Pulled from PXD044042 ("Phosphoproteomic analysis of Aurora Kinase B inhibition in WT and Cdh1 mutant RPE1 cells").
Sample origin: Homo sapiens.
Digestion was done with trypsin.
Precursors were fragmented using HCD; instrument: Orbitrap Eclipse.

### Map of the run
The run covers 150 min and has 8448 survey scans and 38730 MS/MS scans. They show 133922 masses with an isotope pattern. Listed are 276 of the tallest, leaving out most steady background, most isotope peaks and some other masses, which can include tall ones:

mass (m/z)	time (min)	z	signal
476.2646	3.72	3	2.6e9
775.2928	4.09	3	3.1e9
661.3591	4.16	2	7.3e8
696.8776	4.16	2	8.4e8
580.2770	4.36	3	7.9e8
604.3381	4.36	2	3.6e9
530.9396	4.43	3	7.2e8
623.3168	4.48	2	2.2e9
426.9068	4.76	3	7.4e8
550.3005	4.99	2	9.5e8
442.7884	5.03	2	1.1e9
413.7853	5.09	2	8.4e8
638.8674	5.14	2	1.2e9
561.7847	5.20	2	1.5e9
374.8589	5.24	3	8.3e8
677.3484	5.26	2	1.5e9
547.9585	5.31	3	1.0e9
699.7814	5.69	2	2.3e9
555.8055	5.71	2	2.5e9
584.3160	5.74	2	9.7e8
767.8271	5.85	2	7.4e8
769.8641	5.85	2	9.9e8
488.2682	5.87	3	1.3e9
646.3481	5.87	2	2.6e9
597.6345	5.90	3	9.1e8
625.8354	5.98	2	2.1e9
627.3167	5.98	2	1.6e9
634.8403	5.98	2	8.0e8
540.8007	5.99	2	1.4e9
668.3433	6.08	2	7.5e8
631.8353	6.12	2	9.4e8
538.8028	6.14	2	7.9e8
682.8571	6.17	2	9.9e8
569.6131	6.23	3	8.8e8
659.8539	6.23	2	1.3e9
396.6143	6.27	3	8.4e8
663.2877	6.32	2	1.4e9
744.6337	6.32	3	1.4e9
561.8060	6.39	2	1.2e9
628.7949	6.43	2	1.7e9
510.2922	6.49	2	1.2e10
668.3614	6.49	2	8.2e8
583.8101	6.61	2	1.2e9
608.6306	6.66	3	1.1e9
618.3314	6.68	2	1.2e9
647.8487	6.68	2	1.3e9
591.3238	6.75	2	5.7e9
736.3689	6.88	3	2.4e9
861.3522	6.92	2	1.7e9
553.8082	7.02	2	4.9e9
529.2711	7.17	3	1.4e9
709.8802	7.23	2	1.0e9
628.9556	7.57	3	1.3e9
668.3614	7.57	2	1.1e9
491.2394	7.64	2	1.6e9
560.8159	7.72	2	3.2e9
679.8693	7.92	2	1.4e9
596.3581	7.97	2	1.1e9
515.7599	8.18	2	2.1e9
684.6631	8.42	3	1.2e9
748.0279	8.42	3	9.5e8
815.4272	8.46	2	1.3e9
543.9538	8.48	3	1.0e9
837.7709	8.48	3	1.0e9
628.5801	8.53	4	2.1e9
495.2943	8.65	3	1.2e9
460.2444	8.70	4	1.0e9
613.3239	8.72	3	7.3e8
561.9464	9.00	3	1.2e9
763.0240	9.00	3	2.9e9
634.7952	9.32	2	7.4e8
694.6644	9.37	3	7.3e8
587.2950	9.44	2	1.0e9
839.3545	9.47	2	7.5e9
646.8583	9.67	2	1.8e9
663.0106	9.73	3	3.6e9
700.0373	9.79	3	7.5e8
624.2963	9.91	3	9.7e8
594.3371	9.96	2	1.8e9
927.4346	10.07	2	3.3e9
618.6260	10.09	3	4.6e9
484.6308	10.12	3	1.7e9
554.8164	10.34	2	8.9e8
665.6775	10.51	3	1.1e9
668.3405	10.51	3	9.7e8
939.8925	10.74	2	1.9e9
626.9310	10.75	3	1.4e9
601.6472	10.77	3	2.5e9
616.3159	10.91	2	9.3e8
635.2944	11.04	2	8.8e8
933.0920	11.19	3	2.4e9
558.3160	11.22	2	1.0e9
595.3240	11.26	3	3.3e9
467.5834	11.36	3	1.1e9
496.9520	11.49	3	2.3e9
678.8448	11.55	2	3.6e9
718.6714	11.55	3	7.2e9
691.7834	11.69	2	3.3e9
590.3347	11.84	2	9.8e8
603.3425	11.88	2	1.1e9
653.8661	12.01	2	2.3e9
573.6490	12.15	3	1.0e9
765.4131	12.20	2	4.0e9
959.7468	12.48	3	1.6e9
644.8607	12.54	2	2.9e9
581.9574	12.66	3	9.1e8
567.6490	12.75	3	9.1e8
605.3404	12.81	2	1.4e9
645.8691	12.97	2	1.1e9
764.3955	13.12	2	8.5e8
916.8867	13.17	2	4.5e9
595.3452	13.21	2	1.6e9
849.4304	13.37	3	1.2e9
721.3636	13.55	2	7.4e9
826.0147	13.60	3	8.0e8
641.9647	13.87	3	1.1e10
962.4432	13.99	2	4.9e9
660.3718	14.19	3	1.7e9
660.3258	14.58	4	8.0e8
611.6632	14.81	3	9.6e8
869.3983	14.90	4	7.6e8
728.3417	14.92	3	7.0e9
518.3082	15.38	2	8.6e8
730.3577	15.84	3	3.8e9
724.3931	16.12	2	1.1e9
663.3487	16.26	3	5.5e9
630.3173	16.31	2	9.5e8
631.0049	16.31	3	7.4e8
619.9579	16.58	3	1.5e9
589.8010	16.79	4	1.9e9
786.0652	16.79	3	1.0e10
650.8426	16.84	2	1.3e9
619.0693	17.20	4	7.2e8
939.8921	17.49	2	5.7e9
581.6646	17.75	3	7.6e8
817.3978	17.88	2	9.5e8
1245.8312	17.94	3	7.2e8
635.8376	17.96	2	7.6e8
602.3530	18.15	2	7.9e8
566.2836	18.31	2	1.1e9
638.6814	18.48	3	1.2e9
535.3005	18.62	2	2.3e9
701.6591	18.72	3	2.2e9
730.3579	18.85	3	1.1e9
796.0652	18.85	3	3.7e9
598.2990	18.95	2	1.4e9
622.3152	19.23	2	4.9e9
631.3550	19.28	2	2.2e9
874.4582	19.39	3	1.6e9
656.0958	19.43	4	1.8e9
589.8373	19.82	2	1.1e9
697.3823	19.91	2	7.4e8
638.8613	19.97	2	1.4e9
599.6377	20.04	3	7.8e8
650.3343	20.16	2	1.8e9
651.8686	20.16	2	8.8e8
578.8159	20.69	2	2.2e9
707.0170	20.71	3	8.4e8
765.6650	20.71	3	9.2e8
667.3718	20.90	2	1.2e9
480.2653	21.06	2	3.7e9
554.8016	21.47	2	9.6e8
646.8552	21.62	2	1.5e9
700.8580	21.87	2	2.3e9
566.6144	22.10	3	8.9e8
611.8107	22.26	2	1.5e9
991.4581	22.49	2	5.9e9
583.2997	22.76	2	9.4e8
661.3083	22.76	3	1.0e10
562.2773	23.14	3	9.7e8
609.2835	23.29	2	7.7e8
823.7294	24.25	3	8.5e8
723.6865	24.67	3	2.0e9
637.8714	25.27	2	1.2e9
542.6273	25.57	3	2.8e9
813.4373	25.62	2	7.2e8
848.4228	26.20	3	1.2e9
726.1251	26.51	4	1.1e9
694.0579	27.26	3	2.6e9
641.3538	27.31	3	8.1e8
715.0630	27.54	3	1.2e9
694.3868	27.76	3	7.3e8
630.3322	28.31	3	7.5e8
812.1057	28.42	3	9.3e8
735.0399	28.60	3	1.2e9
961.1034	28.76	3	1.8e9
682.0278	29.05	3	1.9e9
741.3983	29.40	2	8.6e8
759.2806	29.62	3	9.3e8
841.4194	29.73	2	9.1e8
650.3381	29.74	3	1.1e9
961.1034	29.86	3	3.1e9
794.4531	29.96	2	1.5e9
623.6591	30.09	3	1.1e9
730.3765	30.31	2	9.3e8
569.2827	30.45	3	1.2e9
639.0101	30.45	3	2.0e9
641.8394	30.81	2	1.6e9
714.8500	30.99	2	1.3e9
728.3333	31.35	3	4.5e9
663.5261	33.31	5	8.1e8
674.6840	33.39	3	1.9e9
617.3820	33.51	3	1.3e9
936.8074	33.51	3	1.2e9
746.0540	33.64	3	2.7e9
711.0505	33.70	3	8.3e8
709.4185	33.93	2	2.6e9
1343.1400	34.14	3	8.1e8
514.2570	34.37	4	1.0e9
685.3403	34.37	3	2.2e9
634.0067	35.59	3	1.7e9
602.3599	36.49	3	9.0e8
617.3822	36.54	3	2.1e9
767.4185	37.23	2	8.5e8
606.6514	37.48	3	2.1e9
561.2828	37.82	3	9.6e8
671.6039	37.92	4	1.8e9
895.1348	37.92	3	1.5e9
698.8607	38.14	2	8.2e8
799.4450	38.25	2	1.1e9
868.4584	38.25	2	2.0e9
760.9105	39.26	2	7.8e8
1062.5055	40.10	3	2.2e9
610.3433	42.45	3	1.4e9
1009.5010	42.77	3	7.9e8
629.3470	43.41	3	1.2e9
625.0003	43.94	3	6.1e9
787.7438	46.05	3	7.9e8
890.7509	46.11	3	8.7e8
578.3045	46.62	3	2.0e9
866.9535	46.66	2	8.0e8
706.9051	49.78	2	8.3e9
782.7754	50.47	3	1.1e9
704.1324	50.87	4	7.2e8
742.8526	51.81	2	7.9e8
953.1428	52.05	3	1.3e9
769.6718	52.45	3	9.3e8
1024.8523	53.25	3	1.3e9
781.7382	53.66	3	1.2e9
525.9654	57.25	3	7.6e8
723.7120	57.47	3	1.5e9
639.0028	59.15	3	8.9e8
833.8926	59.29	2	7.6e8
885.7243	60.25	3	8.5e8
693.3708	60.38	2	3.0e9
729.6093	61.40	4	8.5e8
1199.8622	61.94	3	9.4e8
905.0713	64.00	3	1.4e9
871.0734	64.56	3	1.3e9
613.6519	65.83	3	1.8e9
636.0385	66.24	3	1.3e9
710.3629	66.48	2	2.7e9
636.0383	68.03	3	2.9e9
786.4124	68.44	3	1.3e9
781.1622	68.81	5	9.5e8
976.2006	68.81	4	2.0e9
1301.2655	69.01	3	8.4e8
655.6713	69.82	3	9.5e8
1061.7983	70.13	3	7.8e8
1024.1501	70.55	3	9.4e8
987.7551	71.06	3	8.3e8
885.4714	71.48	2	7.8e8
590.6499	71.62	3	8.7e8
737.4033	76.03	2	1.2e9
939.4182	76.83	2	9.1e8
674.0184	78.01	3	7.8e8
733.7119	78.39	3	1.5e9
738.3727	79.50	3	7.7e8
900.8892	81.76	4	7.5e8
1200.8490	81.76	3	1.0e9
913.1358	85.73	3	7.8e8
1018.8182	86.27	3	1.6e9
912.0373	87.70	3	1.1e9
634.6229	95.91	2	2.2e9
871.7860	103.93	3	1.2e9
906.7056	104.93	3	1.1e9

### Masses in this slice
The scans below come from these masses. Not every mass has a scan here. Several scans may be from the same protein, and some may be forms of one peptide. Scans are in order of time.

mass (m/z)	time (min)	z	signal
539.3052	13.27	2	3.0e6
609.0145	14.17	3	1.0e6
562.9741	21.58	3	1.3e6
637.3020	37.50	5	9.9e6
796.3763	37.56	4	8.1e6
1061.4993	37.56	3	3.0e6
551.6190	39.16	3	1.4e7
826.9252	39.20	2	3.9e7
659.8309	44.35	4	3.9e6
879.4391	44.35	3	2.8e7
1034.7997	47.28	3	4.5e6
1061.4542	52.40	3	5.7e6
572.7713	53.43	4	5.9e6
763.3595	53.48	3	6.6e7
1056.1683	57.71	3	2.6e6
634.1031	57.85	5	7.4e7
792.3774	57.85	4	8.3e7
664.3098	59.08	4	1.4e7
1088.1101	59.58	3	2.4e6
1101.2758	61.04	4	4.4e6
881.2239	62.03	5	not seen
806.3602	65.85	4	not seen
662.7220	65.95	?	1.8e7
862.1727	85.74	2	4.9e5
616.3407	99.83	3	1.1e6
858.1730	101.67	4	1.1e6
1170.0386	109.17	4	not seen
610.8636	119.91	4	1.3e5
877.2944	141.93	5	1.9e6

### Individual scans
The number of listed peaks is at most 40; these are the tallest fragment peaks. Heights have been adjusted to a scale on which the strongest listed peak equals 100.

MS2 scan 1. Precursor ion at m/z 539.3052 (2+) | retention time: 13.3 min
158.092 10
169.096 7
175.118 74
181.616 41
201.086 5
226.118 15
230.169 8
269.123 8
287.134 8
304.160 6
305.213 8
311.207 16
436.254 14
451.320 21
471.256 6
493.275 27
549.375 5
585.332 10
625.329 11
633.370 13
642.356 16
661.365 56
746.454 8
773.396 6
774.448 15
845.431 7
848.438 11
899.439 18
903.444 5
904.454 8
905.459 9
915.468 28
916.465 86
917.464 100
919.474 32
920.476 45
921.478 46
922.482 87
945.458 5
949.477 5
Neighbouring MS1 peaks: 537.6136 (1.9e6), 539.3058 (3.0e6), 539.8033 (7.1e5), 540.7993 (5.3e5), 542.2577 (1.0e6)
Peptide: (tmtpro)-MGPAIER
Reliability: fairly high
Runners-up: (tmtpro)-MGPALER [very low]
I/L variants: identical fragment masses.
From: Heterogeneous nuclear ribonucleoprotein M (HNRNPM, P52272) (or a close relative)
Peak annotations (first sequence): y1+ = 175.12, b4+ = 661.37, b2+ = 493.28, y6+ = 642.36, int. GPA = 226.12, b5+ = 774.45, b1+ = 436.25, a4+ = 633.37, y6-NH3+ = 625.33, y1-NH3+ = 158.09, y5+ = 585.33, a5+ = 746.45, tag ion = 305.21, y2-NH3+ = 287.13, y2+ = 304.16, y4-NH3+ = 471.26

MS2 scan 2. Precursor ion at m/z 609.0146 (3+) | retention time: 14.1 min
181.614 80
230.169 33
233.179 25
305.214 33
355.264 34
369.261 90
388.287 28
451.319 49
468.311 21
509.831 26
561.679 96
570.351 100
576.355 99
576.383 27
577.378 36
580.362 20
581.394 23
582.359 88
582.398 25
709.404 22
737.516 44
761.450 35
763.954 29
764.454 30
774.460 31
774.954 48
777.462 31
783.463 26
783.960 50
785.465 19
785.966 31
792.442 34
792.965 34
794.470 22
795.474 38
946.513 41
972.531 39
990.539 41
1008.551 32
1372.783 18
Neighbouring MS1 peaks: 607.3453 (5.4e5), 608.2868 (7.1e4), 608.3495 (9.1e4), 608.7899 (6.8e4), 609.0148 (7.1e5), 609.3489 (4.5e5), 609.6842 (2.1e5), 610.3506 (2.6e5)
Peptide: (tmtpro)-K(tmtpro)PTT(ph)EEK(tmtpro)
Reliability: high
From: Large ribosomal subunit protein uL4 (RPL4, P36578)
Peak annotations: precursor-H3PO4+++ = 576.36, b1++ = 369.26, y1+ = 451.32, b1+ = 737.52, y6-H3PO4+ = 990.54, y4-H3PO4+ = 792.44, tag ion = 305.21, b4-H3PO4++ = 509.83, y3+ = 709.40, b3++ = 468.31, y2+ = 580.36

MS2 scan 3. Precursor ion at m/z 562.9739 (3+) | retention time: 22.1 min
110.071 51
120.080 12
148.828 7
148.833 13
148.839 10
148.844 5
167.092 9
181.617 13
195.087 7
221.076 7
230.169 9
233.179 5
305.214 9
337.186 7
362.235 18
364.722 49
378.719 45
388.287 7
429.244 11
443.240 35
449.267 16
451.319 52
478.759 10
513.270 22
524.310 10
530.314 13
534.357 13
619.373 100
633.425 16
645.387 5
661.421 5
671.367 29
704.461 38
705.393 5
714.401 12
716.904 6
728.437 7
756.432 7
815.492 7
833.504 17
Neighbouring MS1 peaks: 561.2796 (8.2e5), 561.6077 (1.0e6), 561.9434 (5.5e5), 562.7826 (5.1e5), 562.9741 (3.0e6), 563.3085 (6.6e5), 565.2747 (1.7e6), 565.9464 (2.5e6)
Peptide: (tmtpro)-SGIGHEAS(ph)LK(tmtpro)
Reliability: high
From: G patch domain-containing protein 11 (GPATCH11, Q8N954)
Peak annotations: b4+ = 619.37, y1+ = 451.32, immonium H = 110.07, b5++ = 378.72, y4-H3PO4+ = 704.46, b6++ = 443.24, b8-H3PO4++ = 513.27, y5-H3PO4+ = 833.50, y3-H3PO4+ = 633.43, b2+ = 449.27, precursor-H3PO4+++ = 530.31, a3+ = 534.36, b7++ = 478.76, int. GH-CO = 167.09, tag ion = 305.21, int. GH = 195.09, a5+ = 728.44, b5+ = 756.43

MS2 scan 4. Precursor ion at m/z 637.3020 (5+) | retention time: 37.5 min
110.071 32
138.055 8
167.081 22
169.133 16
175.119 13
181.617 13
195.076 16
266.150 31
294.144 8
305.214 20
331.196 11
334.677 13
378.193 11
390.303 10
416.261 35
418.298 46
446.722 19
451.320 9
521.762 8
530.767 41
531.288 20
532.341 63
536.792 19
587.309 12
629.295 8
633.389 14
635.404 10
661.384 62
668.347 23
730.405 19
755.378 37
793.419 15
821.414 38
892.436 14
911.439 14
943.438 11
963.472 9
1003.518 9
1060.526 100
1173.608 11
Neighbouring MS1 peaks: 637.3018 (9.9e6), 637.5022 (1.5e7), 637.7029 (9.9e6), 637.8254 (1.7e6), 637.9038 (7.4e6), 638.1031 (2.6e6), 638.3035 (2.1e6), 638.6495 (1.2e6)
Peptide: (tmtpro)-LNEC(cam)IS(ph)PVANEM(ox)NHLPAHSHDLQR
Reliability: high
From: Nuclear autoantigen Sp-100 (SP100, P23497)
Peak annotations: y9+ = 1060.53, b2+ = 532.34, b3+ = 661.38, b1+ = 418.30, y9++ = 530.77, b4+ = 821.41, y6+ = 755.38, y3+ = 416.26, immonium H = 110.07, y4++ = 266.15, y5+ = 668.35, tag ion = 305.21, y4+ = 531.29, y7++ = 446.72, a4+ = 793.42, a3+ = 633.39, y7+ = 892.44, y16-CH4SO++ = 911.44, y1+ = 175.12, y5++ = 334.68, y10++ = 587.31, y16++ = 943.44, y10+ = 1173.61, y6++ = 378.19, a1+ = 390.30, y8+ = 963.47, b6-H3PO4+ = 1003.52, y9-H2O++ = 521.76, y16+++ = 629.30

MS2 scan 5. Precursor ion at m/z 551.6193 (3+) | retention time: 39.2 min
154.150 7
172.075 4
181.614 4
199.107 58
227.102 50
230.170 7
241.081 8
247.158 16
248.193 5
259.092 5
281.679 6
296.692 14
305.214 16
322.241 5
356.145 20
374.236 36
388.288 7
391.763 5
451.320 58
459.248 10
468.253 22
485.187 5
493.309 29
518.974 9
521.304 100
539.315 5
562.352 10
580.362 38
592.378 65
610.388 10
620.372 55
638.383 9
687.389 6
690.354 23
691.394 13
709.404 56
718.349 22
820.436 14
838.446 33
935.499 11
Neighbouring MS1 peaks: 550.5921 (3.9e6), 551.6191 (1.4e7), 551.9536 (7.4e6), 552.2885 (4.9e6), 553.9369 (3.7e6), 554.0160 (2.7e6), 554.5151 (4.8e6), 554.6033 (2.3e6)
Peptide: (tmtpro)-S(ph)FVPEEEK(tmtpro)
Reliability: high
From: PHD finger protein 14 (PHF14, O94880)
Peak annotations: b2-H3PO4+ = 521.30, int. PE-CO = 199.11, y1+ = 451.32, y3+ = 709.40, b3-H3PO4+ = 620.37, int. PE = 227.10, y2+ = 580.36, y4+ = 838.45, a3+ = 690.35, y5++ = 468.25, b3+ = 718.35, int. PEE = 356.15, tag ion = 305.21, y4-H2O+ = 820.44, y3-H2O+ = 691.39, y5+ = 935.50, y5-H2O++ = 459.25, y2-H2O+ = 562.35, int. EE-H2O = 241.08, y2-H2O++ = 281.68, int. PEEE = 485.19, int. EE = 259.09

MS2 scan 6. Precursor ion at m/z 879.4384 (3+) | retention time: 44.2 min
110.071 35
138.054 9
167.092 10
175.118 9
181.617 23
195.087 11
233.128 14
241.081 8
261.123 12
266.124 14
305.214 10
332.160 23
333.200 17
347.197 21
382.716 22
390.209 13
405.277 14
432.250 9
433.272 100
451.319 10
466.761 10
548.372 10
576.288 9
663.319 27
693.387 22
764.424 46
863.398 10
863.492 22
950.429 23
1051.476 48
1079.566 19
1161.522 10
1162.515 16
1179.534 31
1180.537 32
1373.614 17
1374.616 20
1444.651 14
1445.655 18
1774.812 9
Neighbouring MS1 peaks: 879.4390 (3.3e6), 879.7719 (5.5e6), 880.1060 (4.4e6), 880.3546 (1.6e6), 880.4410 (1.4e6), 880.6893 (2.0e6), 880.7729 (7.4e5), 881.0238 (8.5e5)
Peptide: (tmtpro)-QPYAVSELAGHQTSAESWGTGR
Reliability: high
From: Large ribosomal subunit protein uL4 (RPL4, P36578)
Peak annotations: b1+ = 433.27, y10+ = 1051.48, b4+ = 764.42, immonium H = 110.07, y11+ 13C = 1180.54, y11+ = 1179.53, y6+ = 663.32, y6++ = 332.16, y9+ = 950.43, b5+ = 863.49, b3+ = 693.39, y13+ 13C = 1374.62, b7+ = 1079.57, y14+ 13C = 1445.66, y13+ = 1373.61, y11-NH3+ = 1162.52, y14+ = 1444.65, a1+ = 405.28, int. PY-CO = 233.13, int. HQ = 266.12, y4+ = 390.21, int. PY = 261.12, int. GH = 195.09, int. GH-CO = 167.09, y11-H2O+ = 1161.52, y8+ = 863.40, tag ion = 305.21, y1+ = 175.12, y5+ = 576.29

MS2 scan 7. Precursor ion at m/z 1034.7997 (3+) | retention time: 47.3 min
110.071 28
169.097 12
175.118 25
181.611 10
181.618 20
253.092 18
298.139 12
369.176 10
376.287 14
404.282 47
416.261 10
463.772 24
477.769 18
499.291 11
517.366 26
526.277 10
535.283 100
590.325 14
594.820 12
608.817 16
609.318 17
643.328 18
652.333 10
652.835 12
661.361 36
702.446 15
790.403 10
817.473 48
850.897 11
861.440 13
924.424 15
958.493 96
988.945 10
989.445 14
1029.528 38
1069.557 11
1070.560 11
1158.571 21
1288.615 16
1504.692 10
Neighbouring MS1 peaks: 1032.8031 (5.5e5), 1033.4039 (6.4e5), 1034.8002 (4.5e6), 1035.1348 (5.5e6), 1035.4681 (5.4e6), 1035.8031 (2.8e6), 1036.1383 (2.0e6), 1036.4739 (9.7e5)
Peptide: (tmtpro)-VIGQDHDFSESS(ph)EEEAPAEASSGALR
Reliability: low
Runners-up: (tmtpro)-VIGQDHDFSES(ph)SEEEAPAEASSGALR [very low]; (tmtpro)-VIGQDHDFS(ph)ESSEEEAPAEASSGALR [very low]
These differ only in where the modification sits.
From: Nuclear autoantigen Sp-100 (SP100, P23497)
Peak annotations (first sequence): b7++ = 535.28, y10+ = 958.49, b5+ = 817.47, b1+ = 404.28, y11+ = 1029.53, y7+ = 661.36, immonium H = 110.07, b2+ = 517.37, y1+ = 175.12, y12+ = 1158.57, b6++ = 477.77, b9-H2O++ = 643.33, int. DH = 253.09, b8++ 13C = 609.32, b8++ = 608.82, b4+ = 702.45, a1+ = 376.29, y6+ = 590.33, y9+ = 861.44, int. AP = 169.10, b9++ 13C = 652.84, int. EAP = 298.14, b7+ 13C = 1070.56, b7+ = 1069.56, y4+ = 416.26, b7-H2O++ = 526.28, y8+ = 790.40, int. EAPA = 369.18, b9++ = 652.33

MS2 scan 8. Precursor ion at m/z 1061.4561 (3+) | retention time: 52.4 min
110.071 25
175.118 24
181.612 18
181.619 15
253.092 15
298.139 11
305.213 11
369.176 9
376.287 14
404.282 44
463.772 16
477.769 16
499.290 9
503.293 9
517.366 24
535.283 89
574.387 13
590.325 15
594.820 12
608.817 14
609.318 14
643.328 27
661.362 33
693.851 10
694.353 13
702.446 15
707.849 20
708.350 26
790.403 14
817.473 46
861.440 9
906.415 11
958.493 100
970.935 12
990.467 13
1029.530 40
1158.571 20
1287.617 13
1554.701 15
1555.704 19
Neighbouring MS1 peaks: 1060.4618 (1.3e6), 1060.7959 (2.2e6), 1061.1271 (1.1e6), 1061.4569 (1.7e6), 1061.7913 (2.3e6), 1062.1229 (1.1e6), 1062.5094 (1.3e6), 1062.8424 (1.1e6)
Peptide: (tmtpro)-VIGQDHDFS(ph)ESS(ph)EEEAPAEASSGALR
Reliability: low
Runners-up: (tmtpro)-VIGQDHDFS(ph)ES(ph)SEEEAPAEASSGALR [low]
These differ only in where the modification sits.
From: Nuclear autoantigen Sp-100 (SP100, P23497)
Peak annotations (first sequence): y10+ = 958.49, b7++ = 535.28, b5+ = 817.47, b1+ = 404.28, y11+ = 1029.53, y7+ = 661.36, b9-H3PO4++ = 643.33, b10-H3PO4++ 13C = 708.35, immonium H = 110.07, y1+ = 175.12, b2+ = 517.37, b10-H3PO4++ = 707.85, y12+ = 1158.57, b6++ = 477.77, b4+ = 702.45, int. DH = 253.09, y6+ = 590.33, b8++ 13C = 609.32, b8++ = 608.82, y8+ = 790.40, a1+ = 376.29, y13+ = 1287.62, b3+ = 574.39, int. EAP = 298.14, tag ion = 305.21, int. EAPA = 369.18, y9+ = 861.44, y5+ = 503.29

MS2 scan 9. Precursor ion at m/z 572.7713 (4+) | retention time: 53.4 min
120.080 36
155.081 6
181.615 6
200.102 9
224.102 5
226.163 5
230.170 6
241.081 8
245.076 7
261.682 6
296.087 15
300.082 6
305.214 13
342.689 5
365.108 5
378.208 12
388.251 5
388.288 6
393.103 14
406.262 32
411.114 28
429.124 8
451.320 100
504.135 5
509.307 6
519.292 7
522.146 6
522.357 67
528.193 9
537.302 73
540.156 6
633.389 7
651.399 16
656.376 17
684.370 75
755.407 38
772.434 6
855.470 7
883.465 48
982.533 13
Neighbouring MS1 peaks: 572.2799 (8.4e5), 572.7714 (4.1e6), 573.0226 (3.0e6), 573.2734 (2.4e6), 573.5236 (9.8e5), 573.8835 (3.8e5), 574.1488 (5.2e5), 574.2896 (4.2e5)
Peptide: (tmtpro)-TMFAQVES(ph)DDEEAK(tmtpro)
Reliability: high
From: WD repeat-containing protein 70 (WDR70, Q9NW82)
Peak annotations: y1+ = 451.32, b3+ = 684.37, b2+ = 537.30, y2+ = 522.36, b5+ = 883.47, b4+ = 755.41, immonium F = 120.08, b1+ = 406.26, a3+ = 656.38, y3+ = 651.40, tag ion = 305.21, b6+ = 982.53, int. AQ = 200.10, b2-H2O+ = 519.29, int. DE = 245.08, y3-H2O+ = 633.39, a5+ = 855.47, a2+ = 509.31, y2++ = 261.68, y1++ = 226.16

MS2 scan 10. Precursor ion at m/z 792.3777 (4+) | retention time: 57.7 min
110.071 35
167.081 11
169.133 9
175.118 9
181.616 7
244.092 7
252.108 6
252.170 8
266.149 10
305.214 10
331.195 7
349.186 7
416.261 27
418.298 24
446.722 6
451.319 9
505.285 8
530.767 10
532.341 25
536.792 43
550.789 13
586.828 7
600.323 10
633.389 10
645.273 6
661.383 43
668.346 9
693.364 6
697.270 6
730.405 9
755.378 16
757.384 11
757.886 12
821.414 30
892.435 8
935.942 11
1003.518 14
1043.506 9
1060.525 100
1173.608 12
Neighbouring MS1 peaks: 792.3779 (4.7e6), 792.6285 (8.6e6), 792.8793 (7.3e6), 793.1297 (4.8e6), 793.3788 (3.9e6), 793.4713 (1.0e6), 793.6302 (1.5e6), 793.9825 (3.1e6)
Compared with scan 4, the neutral mass is about 15.99 Da lighter. The peaks in common include scan 4's y4++, y5+, y6+, y7+, y7++, y9+, y9++ and y10+.
Peptide: (tmtpro)-LNEC(cam)IS(ph)PVANEMNHLPAHSHDLQR
Reliability: high
From: Nuclear autoantigen Sp-100 (SP100, P23497)
Peak annotations: y9+ = 1060.53, b3+ = 661.38, immonium H = 110.07, b4+ = 821.41, y3+ = 416.26, b2+ = 532.34, b1+ = 418.30, y6+ = 755.38, b6-H3PO4+ = 1003.52, y10+ = 1173.61, y9++ = 530.77, a3+ = 633.39, tag ion = 305.21, y4++ = 266.15, y5+ = 668.35, y1+ = 175.12, y9-NH3+ = 1043.51, y7+ = 892.44, int. NE = 244.09, int. NH = 252.11, y7++ = 446.72, int. PAHSHD = 645.27

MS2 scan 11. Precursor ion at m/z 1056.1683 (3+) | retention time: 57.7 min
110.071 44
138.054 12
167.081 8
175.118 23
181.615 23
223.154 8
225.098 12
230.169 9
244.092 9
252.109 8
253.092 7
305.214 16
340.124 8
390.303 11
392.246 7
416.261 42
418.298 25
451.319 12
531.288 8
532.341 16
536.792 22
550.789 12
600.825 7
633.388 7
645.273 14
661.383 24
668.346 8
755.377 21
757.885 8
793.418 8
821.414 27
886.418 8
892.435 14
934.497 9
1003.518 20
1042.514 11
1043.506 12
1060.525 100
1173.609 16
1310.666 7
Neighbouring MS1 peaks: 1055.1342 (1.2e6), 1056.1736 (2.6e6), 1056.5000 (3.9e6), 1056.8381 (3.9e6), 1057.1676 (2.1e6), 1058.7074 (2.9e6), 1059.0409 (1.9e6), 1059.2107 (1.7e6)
The same neutral mass as scan 10, at another charge and at about the same time. The peaks in common include scan 10's b4+, y1+, y3+, y5+, y6+, y7+, y9+ and y10+.
Peptide: (tmtpro)-LNEC(cam)IS(ph)PVANEMNHLPAHSHDLQR
Reliability: high
From: Nuclear autoantigen Sp-100 (SP100, P23497)
Peak annotations: y9+ = 1060.53, immonium H = 110.07, y3+ = 416.26, b4+ = 821.41, b1+ = 418.30, b3+ = 661.38, y1+ = 175.12, y6+ = 755.38, b6-H3PO4+ = 1003.52, b2+ = 532.34, tag ion = 305.21, y10+ = 1173.61, int. PAHSHD = 645.27, y7+ = 892.44, y9-NH3+ = 1043.51, int. HS = 225.10, y9-H2O+ = 1042.51, a1+ = 390.30, b5+ = 934.50, int. NE = 244.09, int. SHD = 340.12, a4+ = 793.42, y5+ = 668.35, int. NH = 252.11, y4+ = 531.29, y11+ = 1310.67, int. HD = 253.09, a3+ = 633.39

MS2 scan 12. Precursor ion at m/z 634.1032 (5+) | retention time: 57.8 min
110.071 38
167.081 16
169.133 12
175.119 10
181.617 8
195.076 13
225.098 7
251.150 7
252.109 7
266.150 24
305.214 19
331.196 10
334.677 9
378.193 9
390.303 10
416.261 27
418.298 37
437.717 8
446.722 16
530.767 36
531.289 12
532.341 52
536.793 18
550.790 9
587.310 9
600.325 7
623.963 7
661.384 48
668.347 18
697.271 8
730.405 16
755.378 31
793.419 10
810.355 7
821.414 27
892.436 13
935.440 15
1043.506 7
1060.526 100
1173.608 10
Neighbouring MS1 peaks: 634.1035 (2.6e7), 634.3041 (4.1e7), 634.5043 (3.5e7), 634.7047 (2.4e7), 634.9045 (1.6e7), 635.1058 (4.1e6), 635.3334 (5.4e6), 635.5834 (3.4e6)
Same neutral mass as scan 10, at another charge and at about the same time. Shared peaks include scan 10's y4++, y5+, y6+, y7+, y7++, y9+, y9++ and y10+.
Peptide: (tmtpro)-LNEC(cam)IS(ph)PVANEMNHLPAHSHDLQR
Reliability: high
From: Nuclear autoantigen Sp-100 (SP100, P23497)
Peak annotations: y9+ = 1060.53, b2+ = 532.34, b3+ = 661.38, immonium H = 110.07, b1+ = 418.30, y9++ = 530.77, y6+ = 755.38, b4+ = 821.41, y3+ = 416.26, y4++ = 266.15, tag ion = 305.21, y5+ = 668.35, y7++ = 446.72, y16++ = 935.44, y7+ = 892.44, y4+ = 531.29, a1+ = 390.30, y1+ = 175.12, y10+ = 1173.61, a4+ = 793.42, y5++ = 334.68, y6++ = 378.19, y10++ = 587.31, y7-H2O++ = 437.72, y9-NH3+ = 1043.51, y16+++ = 623.96, int. HL = 251.15, int. NH = 252.11, int. HS = 225.10

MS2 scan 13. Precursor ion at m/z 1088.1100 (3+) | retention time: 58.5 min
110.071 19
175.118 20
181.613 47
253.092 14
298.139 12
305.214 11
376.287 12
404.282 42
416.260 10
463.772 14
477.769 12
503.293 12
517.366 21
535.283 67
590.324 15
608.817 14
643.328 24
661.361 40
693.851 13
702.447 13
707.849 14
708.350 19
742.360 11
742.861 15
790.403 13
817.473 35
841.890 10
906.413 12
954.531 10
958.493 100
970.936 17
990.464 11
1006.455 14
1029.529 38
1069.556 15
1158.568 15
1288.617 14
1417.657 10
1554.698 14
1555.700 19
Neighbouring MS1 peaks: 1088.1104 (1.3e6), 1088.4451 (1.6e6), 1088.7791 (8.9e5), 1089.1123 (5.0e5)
Peptide: (tmtpro)-VIGQDHDFS(ph)ES(ph)S(ph)EEEAPAEASSGALR
Reliability: high
From: Nuclear autoantigen Sp-100 (SP100, P23497)
Peak annotations: y10+ = 958.49, b7++ = 535.28, b1+ = 404.28, y7+ = 661.36, y11+ = 1029.53, b5+ = 817.47, b9-H3PO4++ = 643.33, b2+ = 517.37, y1+ = 175.12, b10-H3PO4++ 13C = 708.35, immonium H = 110.07, y12+ = 1158.57, y6+ = 590.32, b7+ = 1069.56, int. DH = 253.09, b10-H3PO4++ = 707.85, b8++ = 608.82, y8+ = 790.40, b4+ = 702.45, b6++ = 477.77, int. EAP = 298.14, a1+ = 376.29, y5+ = 503.29, tag ion = 305.21, b6+ = 954.53, y4+ = 416.26

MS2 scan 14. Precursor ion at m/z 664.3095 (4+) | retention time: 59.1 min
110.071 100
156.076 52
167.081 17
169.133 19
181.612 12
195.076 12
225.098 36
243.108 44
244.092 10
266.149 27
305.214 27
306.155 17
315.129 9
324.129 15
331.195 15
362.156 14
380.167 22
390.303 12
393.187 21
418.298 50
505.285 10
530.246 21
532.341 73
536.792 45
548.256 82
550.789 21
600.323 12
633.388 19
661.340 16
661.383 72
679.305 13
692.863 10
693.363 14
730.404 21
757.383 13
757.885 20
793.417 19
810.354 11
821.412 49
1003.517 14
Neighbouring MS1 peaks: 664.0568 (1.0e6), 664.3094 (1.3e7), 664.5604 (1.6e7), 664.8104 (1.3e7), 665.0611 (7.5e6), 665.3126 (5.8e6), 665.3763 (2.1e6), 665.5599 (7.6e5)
Against scan 12, the neutral mass is about 512.27 Da lighter. Recurring here: that scan's b1+, b2+, b3+ and b4+. Moved by the same mass: scan 12's y5+ to 156.08 (y1+ here), y6+ to 243.11 (y2+ here), y7+ to 380.17 (y3+ here), y9+ to 548.26 (y5+ here), y10+ to 661.34 (y6+ here).
Peptide: (tmtpro)-LNEC(cam)IS(ph)PVANEMNHLPAHSH
Reliability: high
From: Nuclear autoantigen Sp-100 (SP100, P23497)
Peak annotations: immonium H = 110.07, y5+ = 548.26, b2+ = 532.34, b3+ = 661.38, y1+ = 156.08, b1+ = 418.30, b4+ = 821.41, y2+ = 243.11, y2-H2O+ = 225.10, tag ion = 305.21, y3+ = 380.17, int. PAHS = 393.19, y5-H2O+ = 530.25, a3+ = 633.39, a4+ = 793.42, int. PAH = 306.16, y6+ = 661.34, y3-H2O+ = 362.16, b6-H3PO4+ = 1003.52, y12++ = 679.31, a1+ = 390.30, int. NE = 244.09, int. ANE = 315.13

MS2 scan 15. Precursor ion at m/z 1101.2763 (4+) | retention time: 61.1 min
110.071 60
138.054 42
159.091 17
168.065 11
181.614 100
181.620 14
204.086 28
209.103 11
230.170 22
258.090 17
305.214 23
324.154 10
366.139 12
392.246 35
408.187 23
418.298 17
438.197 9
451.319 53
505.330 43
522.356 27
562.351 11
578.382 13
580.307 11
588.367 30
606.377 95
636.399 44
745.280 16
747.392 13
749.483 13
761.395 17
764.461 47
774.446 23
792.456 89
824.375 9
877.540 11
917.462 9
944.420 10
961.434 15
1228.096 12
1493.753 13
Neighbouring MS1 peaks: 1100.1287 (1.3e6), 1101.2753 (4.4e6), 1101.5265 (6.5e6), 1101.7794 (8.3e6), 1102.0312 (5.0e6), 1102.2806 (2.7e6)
Peptide: (tmtpro)-SLTWPPSGS(ph)PSHAGTTPPENGLSEHPC(cam)ETEQINAK(tmtpro)
Reliability: low
Runners-up: (tmtpro)-SLTWPPSGSPSHAGTT(ph)PPENGLSEHPC(cam)ETEQINAK(tmtpro) [very low]; (tmtpro)-SLTWPPS(ph)GSPSHAGTTPPENGLSEHPC(cam)ETEQINAK(tmtpro) [very low]; (tmtpro)-SLTWPPSGSPS(ph)HAGTTPPENGLSEHPC(cam)ETEQINAK(tmtpro) [very low]
These differ only in where the modification sits.
From: Nuclear autoantigen Sp-100 (SP100, P23497), if the peptide is right
Peak annotations (first sequence): b3+ = 606.38, b4+ = 792.46, immonium H = 110.07, y1+ = 451.32, a4+ = 764.46, y3+ = 636.40, b2+ = 505.33, b1+ = 392.25, b3-H2O+ = 588.37, y2+ = 522.36, tag ion = 305.21, b4-H2O+ = 774.45, immonium W = 159.09, int. PC(cam) = 258.09, int. PC(cam)ETEQ = 745.28, y4+ = 749.48, y10+ = 1493.75, a3+ = 578.38, y5+ = 877.54, int. HA = 209.10, int. PPE = 324.15, int. PPEN = 438.20

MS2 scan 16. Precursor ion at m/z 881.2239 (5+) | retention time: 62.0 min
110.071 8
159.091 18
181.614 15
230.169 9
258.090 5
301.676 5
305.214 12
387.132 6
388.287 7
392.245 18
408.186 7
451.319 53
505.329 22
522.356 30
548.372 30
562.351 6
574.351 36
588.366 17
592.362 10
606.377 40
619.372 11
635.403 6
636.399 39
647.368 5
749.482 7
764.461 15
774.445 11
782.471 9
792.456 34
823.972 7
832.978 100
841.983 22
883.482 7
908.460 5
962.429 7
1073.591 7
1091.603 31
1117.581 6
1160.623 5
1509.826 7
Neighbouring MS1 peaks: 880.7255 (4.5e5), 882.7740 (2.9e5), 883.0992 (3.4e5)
Peptide: (tmtpro)-SLTWPPSGS(ph)PSHAGTTPPENGLSEHPC(cam)ETEQINAK(tmtpro)
Reliability: low
Runners-up: (tmtpro)-SLTWPPSGSPSHAGTT(ph)PPENGLSEHPC(cam)ETEQINAK(tmtpro) [very low]; (tmtpro)-SLTWPPSGSPSHAGTTPPENGLSEHPC(cam)ET(ph)EQINAK(tmtpro) [very low]; (tmtpro)-SLTWPPSGSPS(ph)HAGTTPPENGLSEHPC(cam)ETEQINAK(tmtpro) [very low]
These differ only in where the modification sits.
From: Nuclear autoantigen Sp-100 (SP100, P23497), if the peptide is right
Peak annotations (first sequence): y1+ = 451.32, b3+ = 606.38, y3+ = 636.40, b4+ = 792.46, y2+ = 522.36, b2+ = 505.33, b1+ = 392.25, immonium W = 159.09, b3-H2O+ = 588.37, a4+ = 764.46, tag ion = 305.21, b4-H2O+ = 774.45, y3-NH3+ = 619.37, immonium H = 110.07, b7+ = 1073.59, y4+ = 749.48, int. PC(cam)E = 387.13, int. PC(cam) = 258.09

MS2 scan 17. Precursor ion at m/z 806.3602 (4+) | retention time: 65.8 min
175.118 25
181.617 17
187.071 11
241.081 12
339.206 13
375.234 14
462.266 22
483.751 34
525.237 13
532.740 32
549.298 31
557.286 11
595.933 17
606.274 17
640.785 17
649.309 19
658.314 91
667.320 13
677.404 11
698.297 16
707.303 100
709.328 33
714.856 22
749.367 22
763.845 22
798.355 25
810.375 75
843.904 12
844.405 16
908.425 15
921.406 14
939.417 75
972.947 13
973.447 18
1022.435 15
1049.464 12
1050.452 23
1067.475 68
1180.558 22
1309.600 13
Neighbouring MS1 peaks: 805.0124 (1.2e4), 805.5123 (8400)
Peptide: (tmtpro)-RFS(ph)SSDFSDLSNGEELQETC(cam)SSSLR
Reliability: fairly high
Runners-up: (tmtpro)-RFSS(ph)SDFSDLSNGEELQETC(cam)SSSLR [very low]; (tmtpro)-RFSSS(ph)DFSDLSNGEELQETC(cam)SSSLR [very low]
These differ only in where the modification sits.
From: Nuclear autoantigen Sp-100 (SP100, P23497)
Peak annotations (first sequence): b9++ = 707.30, b9-H3PO4++ = 658.31, y8+ = 939.42, y7+ = 810.38, y9+ = 1067.48, b6-H3PO4++ = 483.75, y6+ = 709.33, b6++ = 532.74, y5+ = 549.30, y1+ = 175.12, b11-H2O++ = 798.36, y9-NH3+ = 1050.45, y10+ = 1180.56, b10-H3PO4++ = 714.86, b10++ = 763.85, y4+ = 462.27, b15-H3PO4++ 13C = 973.45, b7++ = 606.27, b8-H2O++ = 640.79, b9-H2O++ = 698.30, b4-H2O+ = 844.41, b14-H3PO4++ = 908.43, y3+ = 375.23, y8-H2O+ = 921.41, y9-H2O++ = 525.24, b3-H3PO4++ = 339.21, y11+ = 1309.60, b15-H3PO4++ = 972.95, b13-H3PO4++ = 843.90, y9-H2O+ = 1049.46, b7-H3PO4++ = 557.29, b3-H3PO4+ = 677.40, int. GE = 187.07

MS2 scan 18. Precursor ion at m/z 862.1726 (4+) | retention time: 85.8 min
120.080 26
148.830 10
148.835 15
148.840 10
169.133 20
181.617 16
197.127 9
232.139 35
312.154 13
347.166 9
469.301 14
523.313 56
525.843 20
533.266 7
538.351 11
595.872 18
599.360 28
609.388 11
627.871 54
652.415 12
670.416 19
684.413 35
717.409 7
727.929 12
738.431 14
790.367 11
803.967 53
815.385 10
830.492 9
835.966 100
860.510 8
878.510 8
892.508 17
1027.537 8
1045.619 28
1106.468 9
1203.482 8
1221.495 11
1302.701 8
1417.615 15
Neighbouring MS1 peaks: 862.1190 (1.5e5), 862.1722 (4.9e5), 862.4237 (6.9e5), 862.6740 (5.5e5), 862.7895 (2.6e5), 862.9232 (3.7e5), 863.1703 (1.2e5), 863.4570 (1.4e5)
Peptide: (tmtpro)-K(tmtpro)AELM(ox)GISTDIFPVDNSDTS(ph)SSVDGR
Reliability: very low
Runners-up: (tmtpro)-K(tmtpro)AELM(ox)GISTDIFPVDNSDTSS(ph)SVDGR [very low]; (tmtpro)-K(tmtpro)AELM(ox)GISTDIFPVDNSDT(ph)SSSVDGR [very low]; (tmtpro)-K(tmtpro)AELM(ox)GISTDIFPVDNS(ph)DTSSSVDGR [very low]
These differ only in where the modification sits.
From: PHD finger protein 14 (PHF14, O94880)
Peak annotations (first sequence): b10++ = 835.97, b6++ = 627.87, b7++ = 684.41, y2+ = 232.14, b5++ = 599.36, immonium F = 120.08, b4++ = 525.84, int. PV-CO = 169.13, b11++ = 892.51, y14-H3PO4+ = 1417.62, b3++ = 469.30, int. PVD = 312.15, b8++ = 727.93, y8-H3PO4+ = 790.37, y12-H3PO4+ = 1221.50, int. PV = 197.13, y11-H3PO4+ = 1106.47, y3+ = 347.17, y5+ = 533.27

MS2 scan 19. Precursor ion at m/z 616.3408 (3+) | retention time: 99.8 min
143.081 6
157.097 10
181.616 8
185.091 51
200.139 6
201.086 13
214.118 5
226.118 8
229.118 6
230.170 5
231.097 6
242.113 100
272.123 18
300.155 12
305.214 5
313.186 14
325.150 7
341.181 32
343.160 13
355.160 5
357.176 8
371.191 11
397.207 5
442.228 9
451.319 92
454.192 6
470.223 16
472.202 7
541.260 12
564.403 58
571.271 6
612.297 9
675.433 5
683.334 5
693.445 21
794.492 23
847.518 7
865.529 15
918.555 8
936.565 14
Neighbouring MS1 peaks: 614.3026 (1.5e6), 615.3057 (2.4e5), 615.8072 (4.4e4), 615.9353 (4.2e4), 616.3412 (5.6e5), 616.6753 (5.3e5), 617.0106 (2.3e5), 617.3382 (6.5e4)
Peptide: (ac)-AAGVEAAAEVAATEIK(tmtpro)
Reliability: high
From: Heterogeneous nuclear ribonucleoprotein M (HNRNPM, P52272)
Peak annotations: b3+ = 242.11, y1+ = 451.32, y2+ = 564.40, b2+ = 185.09, b4+ = 341.18, y4+ = 794.49, y3+ = 693.45, int. EAA = 272.12, b5+ = 470.22, y5+ = 865.53, y6+ = 936.57, a4+ = 313.19, int. EAAA = 343.16, int. EA = 201.09, int. VEA = 300.16, b6+ = 541.26, int. VEAA = 371.19, a2+ = 157.10, b7+ = 612.30, a5+ = 442.23, y6-H2O+ = 918.56, int. AGVE = 357.18, y5-H2O+ = 847.52, int. AA = 143.08, int. VE = 229.12, int. TE = 231.10, y3-H2O+ = 675.43, tag ion = 305.21, a3+ = 214.12, b8+ = 683.33

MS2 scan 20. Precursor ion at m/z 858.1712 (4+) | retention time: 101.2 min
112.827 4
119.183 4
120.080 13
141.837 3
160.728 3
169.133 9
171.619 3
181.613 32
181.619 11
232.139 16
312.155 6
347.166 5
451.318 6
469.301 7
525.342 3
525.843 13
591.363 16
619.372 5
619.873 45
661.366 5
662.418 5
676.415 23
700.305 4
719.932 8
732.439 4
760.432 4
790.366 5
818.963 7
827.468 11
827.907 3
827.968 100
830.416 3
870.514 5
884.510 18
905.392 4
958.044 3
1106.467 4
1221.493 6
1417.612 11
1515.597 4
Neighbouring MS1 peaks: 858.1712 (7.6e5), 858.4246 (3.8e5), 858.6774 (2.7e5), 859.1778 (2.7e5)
Peptide: (tmtpro)-K(tmtpro)AELMGISTDIFPVDNSDTS(ph)SSVDGR
Reliability: very low
Runners-up: (tmtpro)-K(tmtpro)AELMGISTDIFPVDNSDTSS(ph)SVDGR [very low]; (tmtpro)-K(tmtpro)AELMGISTDIFPVDNSDT(ph)SSSVDGR [very low]; (tmtpro)-K(tmtpro)AELMGISTDIFPVDNSDTSSS(ph)VDGR [very low]
These differ only in where the modification sits.
From: PHD finger protein 14 (PHF14, O94880)
Peak annotations (first sequence): b10++ = 827.97, b6++ = 619.87, b7++ = 676.42, b11++ = 884.51, b5++ = 591.36, y2+ = 232.14, immonium F = 120.08, b4++ = 525.84, y14-H3PO4+ = 1417.61, b8++ = 719.93, b3++ = 469.30, b10-H2O++ = 818.96, y12-H3PO4+ = 1221.49, int. PVD = 312.16, y3+ = 347.17, y8-H3PO4+ = 790.37, y11-H3PO4+ = 1106.47, y9-H3PO4+ = 905.39, y14+ = 1515.60, b12++ = 958.04

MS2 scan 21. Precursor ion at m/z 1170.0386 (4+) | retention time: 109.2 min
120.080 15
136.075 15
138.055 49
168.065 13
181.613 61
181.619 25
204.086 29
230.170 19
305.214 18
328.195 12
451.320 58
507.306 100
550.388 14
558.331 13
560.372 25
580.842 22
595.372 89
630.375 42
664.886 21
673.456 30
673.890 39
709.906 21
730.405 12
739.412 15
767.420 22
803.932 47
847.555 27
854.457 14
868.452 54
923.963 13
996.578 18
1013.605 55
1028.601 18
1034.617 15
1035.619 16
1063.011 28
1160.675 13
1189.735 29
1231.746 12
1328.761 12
Peptide: (tmtpro)-NRPLLDFVSMEELNDM(ox)DDYDS(ph)EDDNDWRPTVVK(tmtpro)
Reliability: medium
Runners-up: (tmtpro)-NRPLLDFVSMEELNDM(ox)DDY(ph)DSEDDNDWRPTVVK(tmtpro) [very low]
These differ only in where the modification sits.
From: PHD finger protein 14 (PHF14, O94880)
Peak annotations (first sequence): b6++ = 507.31, y7++ = 595.37, y1+ = 451.32, b6+ = 1013.61, b12++ = 868.45, b11++ = 803.93, b8++ = 630.38, b9++ = 673.89, y7+ = 1189.74, y15-H3PO4++ = 1063.01, y5+ = 847.56, b7++ = 580.84, y10++ = 767.42, y9++ = 709.91, b9-H2O++ = 664.89, tag ion = 305.21, b6-NH3+ = 996.58, immonium Y = 136.08, b10++ = 739.41, immonium F = 120.08, y2+ = 550.39, b2-NH3+ = 558.33, b7+ = 1160.68, y13-H3PO4++ = 923.96, b3-NH3++ = 328.20, b10-H2O++ = 730.41, b9-H2O+ = 1328.76

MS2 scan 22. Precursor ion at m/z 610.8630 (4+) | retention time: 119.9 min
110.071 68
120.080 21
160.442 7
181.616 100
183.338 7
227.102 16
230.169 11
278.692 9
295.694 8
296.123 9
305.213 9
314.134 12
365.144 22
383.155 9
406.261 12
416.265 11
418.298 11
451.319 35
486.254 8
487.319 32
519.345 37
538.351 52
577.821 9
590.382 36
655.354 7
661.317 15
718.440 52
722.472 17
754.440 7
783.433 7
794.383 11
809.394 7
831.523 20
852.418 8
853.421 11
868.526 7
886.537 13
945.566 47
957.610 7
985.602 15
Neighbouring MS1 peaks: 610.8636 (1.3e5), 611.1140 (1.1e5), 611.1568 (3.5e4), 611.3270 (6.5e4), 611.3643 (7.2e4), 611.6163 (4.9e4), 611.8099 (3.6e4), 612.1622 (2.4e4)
Peptide: (tmtpro)-TLAQLNPESSLFIIASK(tmtpro)
Reliability: high
From: Glucose-6-phosphate isomerase (GPI, P06744)
Peak annotations: y2+ = 538.35, b4+ = 718.44, b6+ = 945.57, b2+ = 519.35, b3+ = 590.38, y1+ = 451.32, immonium F = 120.08, b5+ = 831.52, y4+ = 722.47, int. PE = 227.10, int. PESSLF = 661.32, int. PES = 314.13, b1+ = 406.26, tag ion = 305.21, int. PES-H2O = 296.12

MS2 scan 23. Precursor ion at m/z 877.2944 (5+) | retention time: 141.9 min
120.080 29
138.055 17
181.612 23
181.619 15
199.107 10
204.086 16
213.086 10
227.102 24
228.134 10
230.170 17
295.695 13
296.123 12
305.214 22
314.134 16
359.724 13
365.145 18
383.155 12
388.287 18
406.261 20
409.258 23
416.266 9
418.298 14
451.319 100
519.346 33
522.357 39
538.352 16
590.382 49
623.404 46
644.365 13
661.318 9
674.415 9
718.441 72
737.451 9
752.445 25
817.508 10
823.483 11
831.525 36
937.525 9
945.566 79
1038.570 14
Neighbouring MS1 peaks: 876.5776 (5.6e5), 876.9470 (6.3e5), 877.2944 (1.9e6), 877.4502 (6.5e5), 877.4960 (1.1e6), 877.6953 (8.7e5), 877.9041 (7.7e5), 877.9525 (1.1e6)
Peptide: (tmtpro)-TLAQLNPESSLFIIASK(tmtpro)TFTTQETITNAETAK(tmtpro) with an M+1 precursor
Reliability: fairly high
From: Glucose-6-phosphate isomerase (GPI, P06744)
Peak annotations: y1+ = 451.32, b6+ = 945.57, b4+ = 718.44, b3+ = 590.38, y3+ = 623.40, y2+ = 522.36, b5+ = 831.53, b2+ = 519.35, immonium F = 120.08, y4+ = 752.45, int. PE = 227.10, tag ion = 305.21, b1+ = 406.26, int. PES = 314.13, y7+ = 1038.57, int. PES-H2O = 296.12, y5+ = 823.48, int. LN = 228.13, int. PE-CO = 199.11, y6+ = 937.53, int. PESSLF = 661.32

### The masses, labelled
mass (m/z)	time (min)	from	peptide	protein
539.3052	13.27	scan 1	(tmtpro)-MGPAIER	HNRNPM (or a close relative)
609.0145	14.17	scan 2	(tmtpro)-K(tmtpro)PTT(ph)EEK(tmtpro)	RPL4
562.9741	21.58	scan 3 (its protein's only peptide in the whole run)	(tmtpro)-SGIGHEAS(ph)LK(tmtpro)	GPATCH11 (rests on one peptide)
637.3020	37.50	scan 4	(tmtpro)-LNEC(cam)IS(ph)PVANEM(ox)NHLPAHSHDLQR	SP100
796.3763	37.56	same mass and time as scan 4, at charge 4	(tmtpro)-LNEC(cam)IS(ph)PVANEM(ox)NHLPAHSHDLQR	SP100
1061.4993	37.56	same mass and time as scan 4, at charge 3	(tmtpro)-LNEC(cam)IS(ph)PVANEM(ox)NHLPAHSHDLQR	SP100
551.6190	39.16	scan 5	(tmtpro)-S(ph)FVPEEEK(tmtpro)	PHF14
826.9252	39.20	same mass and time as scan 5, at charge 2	(tmtpro)-S(ph)FVPEEEK(tmtpro)	PHF14
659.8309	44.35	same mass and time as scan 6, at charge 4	(tmtpro)-QPYAVSELAGHQTSAESWGTGR	RPL4
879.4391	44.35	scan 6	(tmtpro)-QPYAVSELAGHQTSAESWGTGR	RPL4
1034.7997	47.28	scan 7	(tmtpro)-VIGQDHDFSESS(ph)EEEAPAEASSGALR (site uncertain)	SP100
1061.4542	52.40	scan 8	(tmtpro)-VIGQDHDFS(ph)ESS(ph)EEEAPAEASSGALR (site uncertain)	SP100
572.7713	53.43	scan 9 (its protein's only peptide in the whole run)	(tmtpro)-TMFAQVES(ph)DDEEAK(tmtpro)	WDR70 (rests on one peptide)
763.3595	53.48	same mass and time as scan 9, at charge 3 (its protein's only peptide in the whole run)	(tmtpro)-TMFAQVES(ph)DDEEAK(tmtpro)	WDR70 (rests on one peptide)
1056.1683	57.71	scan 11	(tmtpro)-LNEC(cam)IS(ph)PVANEMNHLPAHSHDLQR	SP100
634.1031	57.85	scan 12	(tmtpro)-LNEC(cam)IS(ph)PVANEMNHLPAHSHDLQR	SP100
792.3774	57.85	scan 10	(tmtpro)-LNEC(cam)IS(ph)PVANEMNHLPAHSHDLQR	SP100
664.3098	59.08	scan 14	(tmtpro)-LNEC(cam)IS(ph)PVANEMNHLPAHSH	SP100
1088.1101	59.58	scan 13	(tmtpro)-VIGQDHDFS(ph)ES(ph)S(ph)EEEAPAEASSGALR	SP100
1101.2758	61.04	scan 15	(tmtpro)-SLTWPPSGS(ph)PSHAGTTPPENGLSEHPC(cam)ETEQINAK(tmtpro) (uncertain)	SP100, if the peptide is right
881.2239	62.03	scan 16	(tmtpro)-SLTWPPSGS(ph)PSHAGTTPPENGLSEHPC(cam)ETEQINAK(tmtpro) (only a guess)	SP100, if the peptide is right
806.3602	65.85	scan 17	(tmtpro)-RFS(ph)SSDFSDLSNGEELQETC(cam)SSSLR (site uncertain)	SP100
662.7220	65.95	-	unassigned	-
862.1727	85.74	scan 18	(tmtpro)-K(tmtpro)AELM(ox)GISTDIFPVDNSDTS(ph)SSVDGR (site uncertain)	PHF14
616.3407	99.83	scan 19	(ac)-AAGVEAAAEVAATEIK(tmtpro)	HNRNPM
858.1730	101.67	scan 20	(tmtpro)-K(tmtpro)AELMGISTDIFPVDNSDTS(ph)SSVDGR (site uncertain)	PHF14
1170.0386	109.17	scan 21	(tmtpro)-NRPLLDFVSMEELNDM(ox)DDYDS(ph)EDDNDWRPTVVK(tmtpro) (site uncertain)	PHF14
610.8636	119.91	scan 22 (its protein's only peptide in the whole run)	(tmtpro)-TLAQLNPESSLFIIASK(tmtpro)	GPI (rests on one peptide)
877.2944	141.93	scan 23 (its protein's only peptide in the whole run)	(tmtpro)-TLAQLNPESSLFIIASK(tmtpro)TFTTQETITNAETAK(tmtpro) with an M+1 precursor	GPI (rests on one peptide)

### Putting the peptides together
- Scans 1 and 19: 2 peptides of Heterogeneous nuclear ribonucleoprotein M (HNRNPM, P52272). These scans cover residues 2-17 and 518-524 of its 730 residues. 1 of the peptides could also come from a close relative.
- Scans 2 and 6: 2 peptides of Large ribosomal subunit protein uL4 (RPL4, P36578). These scans cover residues 50-71 and 417-423 of its 427 residues.
- Scans 4, 7, 8, 10, 11, 12, 13, 14 and 17: 4 peptides of Nuclear autoantigen Sp-100 (SP100, P23497). These scans cover residues 13-36, 399-424 and 449-473 of its 879 residues. Scans 15 and 16 may belong here too.
- Scans 5, 18, 20 and 21: 3 peptides of PHD finger protein 14 (PHF14, O94880). These scans cover residues 188-220, 582-607 and 835-842 of its 948 residues.
- Scans 22 and 23: 2 peptides of Glucose-6-phosphate isomerase (GPI, P06744). These scans cover residues 195-226 of its 558 residues.